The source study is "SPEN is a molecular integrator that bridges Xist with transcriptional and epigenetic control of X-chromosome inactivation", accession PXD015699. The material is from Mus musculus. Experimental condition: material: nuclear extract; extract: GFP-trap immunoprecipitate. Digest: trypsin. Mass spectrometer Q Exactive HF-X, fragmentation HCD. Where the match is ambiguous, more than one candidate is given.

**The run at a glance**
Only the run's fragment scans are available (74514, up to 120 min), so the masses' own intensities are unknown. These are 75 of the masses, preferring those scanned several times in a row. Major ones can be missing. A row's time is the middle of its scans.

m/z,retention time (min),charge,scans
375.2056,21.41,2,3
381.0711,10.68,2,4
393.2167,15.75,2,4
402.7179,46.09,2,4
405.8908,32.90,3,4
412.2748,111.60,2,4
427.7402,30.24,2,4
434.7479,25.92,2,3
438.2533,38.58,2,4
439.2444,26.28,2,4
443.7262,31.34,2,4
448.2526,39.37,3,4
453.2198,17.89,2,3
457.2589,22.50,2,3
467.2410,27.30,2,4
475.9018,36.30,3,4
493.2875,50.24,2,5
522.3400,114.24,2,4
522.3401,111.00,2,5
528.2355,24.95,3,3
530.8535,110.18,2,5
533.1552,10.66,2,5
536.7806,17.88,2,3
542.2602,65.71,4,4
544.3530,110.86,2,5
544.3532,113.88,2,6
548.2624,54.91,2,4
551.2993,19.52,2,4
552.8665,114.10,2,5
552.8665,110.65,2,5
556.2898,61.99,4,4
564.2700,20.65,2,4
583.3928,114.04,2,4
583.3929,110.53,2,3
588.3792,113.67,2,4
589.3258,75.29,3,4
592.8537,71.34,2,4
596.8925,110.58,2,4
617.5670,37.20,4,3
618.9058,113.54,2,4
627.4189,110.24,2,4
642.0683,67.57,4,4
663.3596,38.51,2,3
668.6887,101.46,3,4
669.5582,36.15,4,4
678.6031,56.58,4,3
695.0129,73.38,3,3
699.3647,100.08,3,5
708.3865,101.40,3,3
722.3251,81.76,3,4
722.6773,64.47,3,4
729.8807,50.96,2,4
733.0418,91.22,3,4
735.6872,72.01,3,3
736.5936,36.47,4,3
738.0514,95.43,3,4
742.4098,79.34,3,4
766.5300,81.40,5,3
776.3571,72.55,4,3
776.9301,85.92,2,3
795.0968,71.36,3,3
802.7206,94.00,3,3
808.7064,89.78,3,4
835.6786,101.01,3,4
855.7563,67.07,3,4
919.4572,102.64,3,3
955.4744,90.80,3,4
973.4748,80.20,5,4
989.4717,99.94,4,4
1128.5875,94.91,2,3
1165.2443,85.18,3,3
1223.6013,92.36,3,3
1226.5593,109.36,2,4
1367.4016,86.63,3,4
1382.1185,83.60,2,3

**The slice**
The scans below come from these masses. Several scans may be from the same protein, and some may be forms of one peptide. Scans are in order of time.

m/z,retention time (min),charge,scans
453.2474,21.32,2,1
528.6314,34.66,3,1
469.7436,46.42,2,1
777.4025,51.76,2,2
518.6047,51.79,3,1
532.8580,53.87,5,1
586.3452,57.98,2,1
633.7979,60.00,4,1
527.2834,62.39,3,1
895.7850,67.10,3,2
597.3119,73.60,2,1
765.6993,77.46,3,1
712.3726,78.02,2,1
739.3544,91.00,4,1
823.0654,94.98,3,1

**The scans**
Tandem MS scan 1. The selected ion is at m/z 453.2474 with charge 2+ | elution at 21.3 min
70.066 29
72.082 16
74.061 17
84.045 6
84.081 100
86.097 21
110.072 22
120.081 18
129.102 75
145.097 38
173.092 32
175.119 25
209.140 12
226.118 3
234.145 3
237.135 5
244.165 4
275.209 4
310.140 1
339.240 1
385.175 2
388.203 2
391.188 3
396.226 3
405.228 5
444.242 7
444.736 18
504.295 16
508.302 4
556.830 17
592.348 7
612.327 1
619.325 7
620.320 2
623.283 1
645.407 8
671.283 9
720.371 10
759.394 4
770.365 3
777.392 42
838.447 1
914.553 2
Peptide call: KGTDVMVR
Estimated confidence: almost certain, 99%
Peak labels: immonium V = 72.08, immonium T = 74.06, immonium K-NH3 = 84.08, y1 = 175.12, b4-NH3 = 385.18, y3-NH3 = 388.20, y3 = 405.23, precursor-H2O^2 = 444.24, precursor-NH3^2 = 444.74, y4 = 504.30, y5 = 619.33, y6 = 720.37, y7 = 777.39

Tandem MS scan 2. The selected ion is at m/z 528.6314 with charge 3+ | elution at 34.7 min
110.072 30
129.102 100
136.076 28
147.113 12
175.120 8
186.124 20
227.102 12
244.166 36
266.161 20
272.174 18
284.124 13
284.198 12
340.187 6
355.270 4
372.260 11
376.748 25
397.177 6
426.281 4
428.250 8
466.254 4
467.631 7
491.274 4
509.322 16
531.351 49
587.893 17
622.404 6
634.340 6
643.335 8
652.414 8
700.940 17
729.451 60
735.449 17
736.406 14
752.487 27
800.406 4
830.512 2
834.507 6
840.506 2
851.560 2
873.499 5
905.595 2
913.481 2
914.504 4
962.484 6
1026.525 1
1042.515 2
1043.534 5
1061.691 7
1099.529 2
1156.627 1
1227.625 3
Peptide call: LGKEIEEYIHKPK
Estimated confidence: almost certain, 99%
Peak labels: immonium H = 110.07, y1-H2O = 129.10, immonium Y = 136.08, y1 = 147.11, y2 = 244.17, y3 = 372.26, b4 = 428.25, y4 = 509.32, y5 = 622.40, y10-H2O^2 = 634.34, y10^2 = 643.34, y7 = 914.50, b8 = 962.48, y8-NH3 = 1026.53, y9 = 1156.63
Probably co-isolated: KGPELPLVPVKRPR (3+, m/z 529.33): y1 = 175.12, b2 = 186.12, y2 = 272.17, y6 = 752.49, b8 = 834.51, y7 = 851.56, y9 = 1061.69

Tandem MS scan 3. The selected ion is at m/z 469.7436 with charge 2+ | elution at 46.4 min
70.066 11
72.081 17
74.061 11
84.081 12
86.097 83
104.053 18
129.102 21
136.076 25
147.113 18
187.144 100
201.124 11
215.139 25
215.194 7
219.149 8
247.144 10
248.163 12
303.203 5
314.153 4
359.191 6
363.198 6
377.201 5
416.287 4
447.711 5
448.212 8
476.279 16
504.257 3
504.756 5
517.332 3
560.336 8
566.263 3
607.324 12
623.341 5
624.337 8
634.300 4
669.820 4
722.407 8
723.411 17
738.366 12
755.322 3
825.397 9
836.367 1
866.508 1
Peptide call: LSMMLSTR
Estimated confidence: almost certain, 99%
Peak labels: immonium T = 74.06, immonium L/I = 86.10, immonium M = 104.05, b2 = 201.12, b3-H2O = 314.15, y3 = 363.20, y4 = 476.28, y5 = 607.32, y6 = 738.37, y7 = 825.40

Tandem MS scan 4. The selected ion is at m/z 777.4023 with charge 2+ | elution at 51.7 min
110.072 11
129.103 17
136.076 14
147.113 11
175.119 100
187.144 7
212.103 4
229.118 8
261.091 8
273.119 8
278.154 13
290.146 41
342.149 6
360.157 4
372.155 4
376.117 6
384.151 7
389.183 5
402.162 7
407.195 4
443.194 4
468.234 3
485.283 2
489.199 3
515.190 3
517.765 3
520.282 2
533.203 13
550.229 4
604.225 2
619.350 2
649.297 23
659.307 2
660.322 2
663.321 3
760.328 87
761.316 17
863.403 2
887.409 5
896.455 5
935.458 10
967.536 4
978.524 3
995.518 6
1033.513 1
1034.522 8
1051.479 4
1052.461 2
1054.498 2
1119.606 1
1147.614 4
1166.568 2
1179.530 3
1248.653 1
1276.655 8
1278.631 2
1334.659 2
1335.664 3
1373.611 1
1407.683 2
Peptide call: no reliable match

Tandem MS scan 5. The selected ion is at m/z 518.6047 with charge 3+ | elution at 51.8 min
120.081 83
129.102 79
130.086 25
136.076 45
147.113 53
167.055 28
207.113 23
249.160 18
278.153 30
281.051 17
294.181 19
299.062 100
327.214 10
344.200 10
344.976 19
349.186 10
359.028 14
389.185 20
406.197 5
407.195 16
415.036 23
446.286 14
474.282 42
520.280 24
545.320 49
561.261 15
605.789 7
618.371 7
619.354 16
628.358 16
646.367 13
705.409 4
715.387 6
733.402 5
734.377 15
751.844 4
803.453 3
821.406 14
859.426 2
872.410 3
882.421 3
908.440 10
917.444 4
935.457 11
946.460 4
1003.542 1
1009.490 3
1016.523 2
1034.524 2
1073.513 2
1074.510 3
Peptide call: RLGFATSSDVIEMK
Estimated confidence: almost certain, 99%
Peak labels: immonium F = 120.08, y1-H2O = 129.10, y1-NH3 = 130.09, y1 = 147.11, y2 = 278.15, b3 = 327.21, y3-H2O = 389.19, y3 = 407.20, a4 = 446.29, b4 = 474.28, y4 = 520.28, b5 = 545.32, y11-NH3^2 = 605.79, a6 = 618.37, y5 = 619.35, b6-H2O = 628.36, b6 = 646.37, a7 = 705.41, b7-H2O = 715.39, b7 = 733.40, y6 = 734.38, y7 = 821.41, y8 = 908.44, b9-H2O = 917.44, b9 = 935.46, y9 = 1009.49, b10-H2O = 1016.52, b10 = 1034.52

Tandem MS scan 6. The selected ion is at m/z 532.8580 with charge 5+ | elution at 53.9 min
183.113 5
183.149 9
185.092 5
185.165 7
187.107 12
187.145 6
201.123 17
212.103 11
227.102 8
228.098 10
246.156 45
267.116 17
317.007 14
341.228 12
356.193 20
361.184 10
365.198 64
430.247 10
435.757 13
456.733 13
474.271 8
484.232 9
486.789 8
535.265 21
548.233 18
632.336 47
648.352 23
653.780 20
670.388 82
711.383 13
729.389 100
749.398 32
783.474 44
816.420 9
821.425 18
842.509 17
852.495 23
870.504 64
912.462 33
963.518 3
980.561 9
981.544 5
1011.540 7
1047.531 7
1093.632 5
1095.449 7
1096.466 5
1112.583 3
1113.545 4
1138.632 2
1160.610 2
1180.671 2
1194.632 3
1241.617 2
Peptide call: MYSHPLHNDPNLETVYTLCERK
Estimated confidence: highly likely, 90%
Peak labels: a2 = 267.12, y7^2 = 456.73, y4 = 535.27, b9^2 = 548.23, y5 = 648.35, b11^2 = 653.78, y6 = 749.40, y7 = 912.46, y8 = 1011.54, b9 = 1095.45, y9 = 1112.58, y10 = 1241.62

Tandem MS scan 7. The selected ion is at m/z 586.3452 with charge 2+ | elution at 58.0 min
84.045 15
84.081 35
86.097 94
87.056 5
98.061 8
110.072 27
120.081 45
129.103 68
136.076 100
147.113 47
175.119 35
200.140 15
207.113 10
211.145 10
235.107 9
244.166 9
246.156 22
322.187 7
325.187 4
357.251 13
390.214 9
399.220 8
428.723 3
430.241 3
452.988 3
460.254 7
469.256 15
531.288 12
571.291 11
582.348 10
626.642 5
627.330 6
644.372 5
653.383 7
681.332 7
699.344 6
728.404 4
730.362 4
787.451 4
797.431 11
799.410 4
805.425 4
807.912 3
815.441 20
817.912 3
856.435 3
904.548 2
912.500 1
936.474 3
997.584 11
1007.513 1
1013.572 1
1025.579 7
Peptide call: (-17.03)-QRVIFTSPIK
Estimated confidence: almost certain, 98%
Peak labels: a1 = 84.05, immonium K-NH3 = 84.08, immonium L/I = 86.10, immonium F = 120.08, y1-H2O = 129.10, y1 = 147.11, y3 = 357.25, b7-H2O^2 = 399.22, b6 = 728.40, a7 = 787.45, b7-H2O = 797.43, b7 = 815.44, y8 = 904.55, b8 = 912.50, a9 = 997.58, b9 = 1025.58

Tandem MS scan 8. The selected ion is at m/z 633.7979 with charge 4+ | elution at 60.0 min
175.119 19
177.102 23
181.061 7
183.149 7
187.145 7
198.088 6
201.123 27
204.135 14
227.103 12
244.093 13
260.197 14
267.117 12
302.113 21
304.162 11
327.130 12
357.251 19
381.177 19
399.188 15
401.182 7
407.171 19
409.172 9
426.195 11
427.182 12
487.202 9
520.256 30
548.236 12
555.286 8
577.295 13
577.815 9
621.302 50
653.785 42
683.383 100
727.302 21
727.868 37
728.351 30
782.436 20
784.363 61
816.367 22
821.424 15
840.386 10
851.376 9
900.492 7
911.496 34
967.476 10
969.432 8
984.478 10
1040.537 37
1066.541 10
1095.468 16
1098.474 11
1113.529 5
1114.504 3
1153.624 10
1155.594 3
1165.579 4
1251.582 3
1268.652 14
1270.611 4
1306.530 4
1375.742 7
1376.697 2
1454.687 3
Relative to scan 6, the neutral mass is about 128.09 Da lighter. Recurring here: scan 6's b9, b9^2 and b11^2. Moved by the same mass: that scan's y4 to 407.17 (y3 here), y5 to 520.26 (y4 here), y6 to 621.30 (y5 here), y7 to 784.36 (y6 here), y9 to 984.48 (y8 here).
Peptide call: MYSHPLHNDPNLETVYTLCER
Estimated confidence: almost certain, 99%
Peak labels: y1 = 175.12, a2 = 267.12, y2 = 304.16, NDP internal = 327.13, y3 = 407.17, y4 = 520.26, b9^2 = 548.24, y5 = 621.30, b11^2 = 653.79, y6 = 784.36, b14-H2O^2 = 816.37, y8 = 984.48, b9 = 1095.47, y9 = 1113.53
Probably co-isolated: QDTVWDIEEVPRPEGK (3+, m/z 633.31): y2 = 204.14, b2 = 244.09, y6 = 683.38, y8 = 911.50, y9 = 1040.54, y10 = 1153.62, y11 = 1268.65

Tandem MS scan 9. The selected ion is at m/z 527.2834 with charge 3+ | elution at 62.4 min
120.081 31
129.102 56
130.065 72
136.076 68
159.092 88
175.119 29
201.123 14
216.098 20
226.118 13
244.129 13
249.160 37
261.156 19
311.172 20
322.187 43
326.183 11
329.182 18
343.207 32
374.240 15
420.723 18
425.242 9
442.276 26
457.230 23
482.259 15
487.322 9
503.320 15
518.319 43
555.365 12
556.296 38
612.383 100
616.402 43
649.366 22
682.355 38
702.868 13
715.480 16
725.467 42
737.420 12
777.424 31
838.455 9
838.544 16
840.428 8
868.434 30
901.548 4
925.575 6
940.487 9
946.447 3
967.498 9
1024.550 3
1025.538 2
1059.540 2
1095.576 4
Peptide call: RNWVWTSYIINK
Estimated confidence: almost certain, 99%
Peak labels: y1-H2O = 129.10, immonium Y = 136.08, immonium W = 159.09, y2-NH3 = 244.13, y2 = 261.16, y3 = 374.24, b3 = 457.23, y4 = 487.32, b4 = 556.30, y6 = 737.42, y7 = 838.46, y8 = 1024.55
Probably co-isolated: QSLLGLVPAR (2+, m/z 527.32): y1 = 175.12, b2 = 216.10, b3 = 329.18, y3 = 343.21, y4 = 442.28, y5 = 555.37, y6 = 612.38, y7 = 725.47

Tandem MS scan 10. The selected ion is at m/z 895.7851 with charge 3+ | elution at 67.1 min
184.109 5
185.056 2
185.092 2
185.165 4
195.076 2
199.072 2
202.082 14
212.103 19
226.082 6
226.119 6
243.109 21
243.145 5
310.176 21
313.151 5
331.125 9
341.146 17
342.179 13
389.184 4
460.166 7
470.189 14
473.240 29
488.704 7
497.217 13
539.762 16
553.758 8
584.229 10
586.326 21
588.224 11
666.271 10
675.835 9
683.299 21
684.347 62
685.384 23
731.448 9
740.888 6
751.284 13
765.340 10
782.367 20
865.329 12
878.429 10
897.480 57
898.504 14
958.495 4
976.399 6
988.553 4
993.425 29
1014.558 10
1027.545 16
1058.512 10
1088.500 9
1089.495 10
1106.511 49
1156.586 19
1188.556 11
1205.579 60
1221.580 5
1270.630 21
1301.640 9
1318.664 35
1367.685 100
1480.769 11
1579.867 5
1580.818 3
Peptide call: NSEEQYNKIVIPNEENVVIYYK
Estimated confidence: almost certain, 99%
Peak labels: PN-CO internal = 184.11, b2-NH3 = 185.06, b2 = 202.08, PN internal = 212.10, NK internal = 243.15, y2 = 310.18, b3 = 331.13, PNE internal = 341.15, b4 = 460.17, PNEE internal = 470.19, y3 = 473.24, b8-NH3^2 = 488.70, b8^2 = 497.22, b9^2 = 553.76, PNEEN internal = 584.23, y4 = 586.33, b5 = 588.22, y11-NH3^2 = 675.84, PNEENV internal = 683.30, y11^2 = 684.35, y12^2 = 740.89, b6 = 751.28, b7 = 865.33, y7 = 898.50, b8-NH3 = 976.40, b8 = 993.43, y8 = 1027.55, b9-H2O = 1088.50, b9-H2O iso1 = 1089.50, b9 = 1106.51, y9 = 1156.59, b10-NH3 = 1188.56, b10 = 1205.58, y10 = 1270.63, b11-NH3 = 1301.64, b11 = 1318.66, y11 = 1367.69, y12 = 1480.77

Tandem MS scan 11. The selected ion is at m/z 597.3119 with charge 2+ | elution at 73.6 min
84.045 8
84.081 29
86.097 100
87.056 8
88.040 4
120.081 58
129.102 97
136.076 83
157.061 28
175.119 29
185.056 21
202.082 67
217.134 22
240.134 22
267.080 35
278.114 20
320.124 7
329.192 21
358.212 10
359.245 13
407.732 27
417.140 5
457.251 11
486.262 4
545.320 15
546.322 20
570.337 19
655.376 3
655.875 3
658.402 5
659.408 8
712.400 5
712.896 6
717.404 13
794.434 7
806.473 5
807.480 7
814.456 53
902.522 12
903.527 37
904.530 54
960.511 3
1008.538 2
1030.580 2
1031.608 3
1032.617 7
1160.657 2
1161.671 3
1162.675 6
Peptide call: YCLPFLQPGR
Estimated confidence: almost certain, 99%
Peak labels: immonium Q-NH3 = 84.05, immonium L/I = 86.10, immonium F = 120.08, immonium Y = 136.08, y1 = 175.12, b2 = 267.08, y3 = 329.19, LPF internal = 358.21, y7^2 = 407.73, y4 = 457.25, y5 = 570.34, y6 = 717.40, y7 = 814.46

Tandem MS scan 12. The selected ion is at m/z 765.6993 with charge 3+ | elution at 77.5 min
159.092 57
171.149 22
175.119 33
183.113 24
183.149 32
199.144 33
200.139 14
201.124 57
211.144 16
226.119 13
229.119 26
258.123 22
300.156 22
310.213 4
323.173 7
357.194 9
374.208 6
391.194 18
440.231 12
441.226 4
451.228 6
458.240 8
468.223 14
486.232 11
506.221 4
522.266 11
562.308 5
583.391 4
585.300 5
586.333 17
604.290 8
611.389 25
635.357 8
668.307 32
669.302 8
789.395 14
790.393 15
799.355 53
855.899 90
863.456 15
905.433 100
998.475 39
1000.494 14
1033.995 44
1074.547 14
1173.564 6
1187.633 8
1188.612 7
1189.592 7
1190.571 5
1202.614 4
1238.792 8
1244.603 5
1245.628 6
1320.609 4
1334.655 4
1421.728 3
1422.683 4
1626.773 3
Peptide call: EVAWVIFDEIHYMRDSER
Estimated confidence: almost certain, 99%
Peak labels: immonium W = 159.09, y1 = 175.12, a2 = 201.12, b2 = 229.12, AW internal = 258.12, b3 = 300.16, VAW internal = 357.19, y3 = 391.19, a4 = 458.24, b4-H2O = 468.22, b4 = 486.23, y4 = 506.22, b5 = 585.30, y10^2 = 668.31, y12^2 = 799.36, y13^2 = 855.90, y14^2 = 905.43, y15^2 = 998.48, y16^2 = 1034.00, b10 = 1202.61

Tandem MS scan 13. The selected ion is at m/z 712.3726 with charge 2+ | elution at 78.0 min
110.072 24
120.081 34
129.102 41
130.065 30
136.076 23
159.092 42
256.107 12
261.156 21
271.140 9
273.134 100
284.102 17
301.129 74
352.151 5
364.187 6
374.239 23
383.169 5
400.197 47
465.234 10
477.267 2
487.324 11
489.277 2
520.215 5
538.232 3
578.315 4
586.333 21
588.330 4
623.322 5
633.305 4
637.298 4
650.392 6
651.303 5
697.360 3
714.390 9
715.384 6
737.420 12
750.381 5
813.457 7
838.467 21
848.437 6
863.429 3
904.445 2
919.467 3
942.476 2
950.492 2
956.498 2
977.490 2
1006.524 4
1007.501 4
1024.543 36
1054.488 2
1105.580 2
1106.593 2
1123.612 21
Against scan 9, this peptide measures about 156.10 Da lighter. Shared peaks include scan 9's y2, y3, y4, y6, y7 and y8. Moved by the same mass: that scan's b3 to 301.13 (b2 here), b4 to 400.20 (b3 here).
Peptide call: NWVWTSYIINK
Estimated confidence: almost certain, 99%
Peak labels: y1-H2O = 129.10, immonium Y = 136.08, immonium W = 159.09, y2 = 261.16, a2 = 273.13, b2-NH3 = 284.10, b2 = 301.13, TSY internal = 352.15, SYI internal = 364.19, y3 = 374.24, b3-NH3 = 383.17, b3 = 400.20, TSYI internal = 465.23, SYII internal = 477.27, y4 = 487.32, WTSY internal = 538.23, y5 = 650.39, y6 = 737.42, y7 = 838.47, y8 = 1024.54, y9-NH3 = 1106.59, y9 = 1123.61

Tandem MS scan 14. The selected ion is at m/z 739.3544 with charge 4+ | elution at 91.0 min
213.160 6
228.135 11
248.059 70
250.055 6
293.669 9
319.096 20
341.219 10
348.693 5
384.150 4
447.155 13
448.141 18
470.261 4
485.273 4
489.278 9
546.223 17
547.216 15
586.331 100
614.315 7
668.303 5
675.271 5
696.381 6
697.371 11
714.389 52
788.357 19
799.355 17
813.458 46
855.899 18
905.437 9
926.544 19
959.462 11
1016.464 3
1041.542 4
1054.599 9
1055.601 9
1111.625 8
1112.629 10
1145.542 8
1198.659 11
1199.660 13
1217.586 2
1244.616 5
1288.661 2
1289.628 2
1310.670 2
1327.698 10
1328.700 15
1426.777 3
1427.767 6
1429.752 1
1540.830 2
Against scan 12, the neutral mass is about 659.31 Da heavier. The peaks in common include that scan's y10^2, y12^2, y13^2 and y14^2. Moved by the same mass: that scan's b3 to 959.46 (b9 here), b4 to 1145.54 (b10 here), b5 to 1244.62 (b11 here).
Peptide call: GSEVMREVAWVIFDEIHYMRDSER
Estimated confidence: about even, 60%
Peak labels: y10^2 = 668.30, y12^2 = 799.36, y13^2 = 855.90, y14^2 = 905.44, b9 = 959.46, b10 = 1145.54, y19-NH3^2 = 1217.59, b11 = 1244.62

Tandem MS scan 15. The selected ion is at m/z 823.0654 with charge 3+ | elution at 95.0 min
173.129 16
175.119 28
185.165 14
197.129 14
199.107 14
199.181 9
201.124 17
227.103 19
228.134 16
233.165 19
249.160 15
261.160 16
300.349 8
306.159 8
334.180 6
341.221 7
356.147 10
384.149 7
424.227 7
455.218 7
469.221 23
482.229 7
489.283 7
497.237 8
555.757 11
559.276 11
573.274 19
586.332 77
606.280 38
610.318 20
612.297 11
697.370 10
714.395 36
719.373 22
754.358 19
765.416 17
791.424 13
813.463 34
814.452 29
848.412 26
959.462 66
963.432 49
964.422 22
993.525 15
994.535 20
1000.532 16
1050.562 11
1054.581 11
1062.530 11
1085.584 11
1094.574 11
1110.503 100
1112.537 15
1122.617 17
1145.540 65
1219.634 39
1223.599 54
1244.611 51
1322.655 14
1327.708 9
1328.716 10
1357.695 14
Peptide call: GSEVMREVAWVIFDEIHYMR
Estimated confidence: almost certain, 98%
Peak labels: y1 = 175.12, IF-CO internal = 233.17, IF internal = 261.16, y2 = 306.16, y3 = 469.22, y8^2 = 555.76, b10^2 = 573.27, y4 = 606.28, y9^2 = 612.30, y5 = 719.37, y6 = 848.41, b9 = 959.46, y7 = 963.43, y8 = 1110.50, b10 = 1145.54, y9 = 1223.60, b11 = 1244.61, y10 = 1322.66, b12 = 1357.70

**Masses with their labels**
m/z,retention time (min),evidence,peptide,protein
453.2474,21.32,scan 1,KGTDVMVR,Gtf3c1
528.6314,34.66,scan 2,LGKEIEEYIHKPK,Mtrex
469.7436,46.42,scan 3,LSMMLSTR,Gtf3c1
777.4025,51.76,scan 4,no label,-
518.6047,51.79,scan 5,RLGFATSSDVIEMK,Mtrex
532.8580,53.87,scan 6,MYSHPLHNDPNLETVYTLCERK,Mtrex
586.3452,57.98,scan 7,(-17.03)-QRVIFTSPIK,Mtrex
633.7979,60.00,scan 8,MYSHPLHNDPNLETVYTLCER,Mtrex
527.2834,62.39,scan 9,RNWVWTSYIINK,Gtf3c1
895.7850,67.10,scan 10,NSEEQYNKIVIPNEENVVIYYK,Mtrex
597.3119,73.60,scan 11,YCLPFLQPGR,Mtrex
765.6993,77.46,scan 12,EVAWVIFDEIHYMRDSER,Mtrex
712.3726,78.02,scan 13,NWVWTSYIINK,Gtf3c1
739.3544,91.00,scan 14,GSEVMREVAWVIFDEIHYMRDSER (uncertain),"Mtrex, if the peptide is right"
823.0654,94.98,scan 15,GSEVMREVAWVIFDEIHYMR,Mtrex

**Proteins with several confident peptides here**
- Scans 1, 3, 9 and 13: 4 peptides of General transcription factor 3C polypeptide 1 (Gtf3c1, Q8K284). These scans cover residues 262-269, 324-331 and 1124-1135 of its 2101 residues.
- Scans 2, 5, 6, 7, 8, 10, 11, 12 and 15: 9 peptides of Exosome RNA helicase MTR4 (Mtrex, Q9CZU3). These scans cover residues 181-190, 237-260, 605-626, 634-656, 802-823 and 858-871 of its 1040 residues. Scan 14 may belong here too.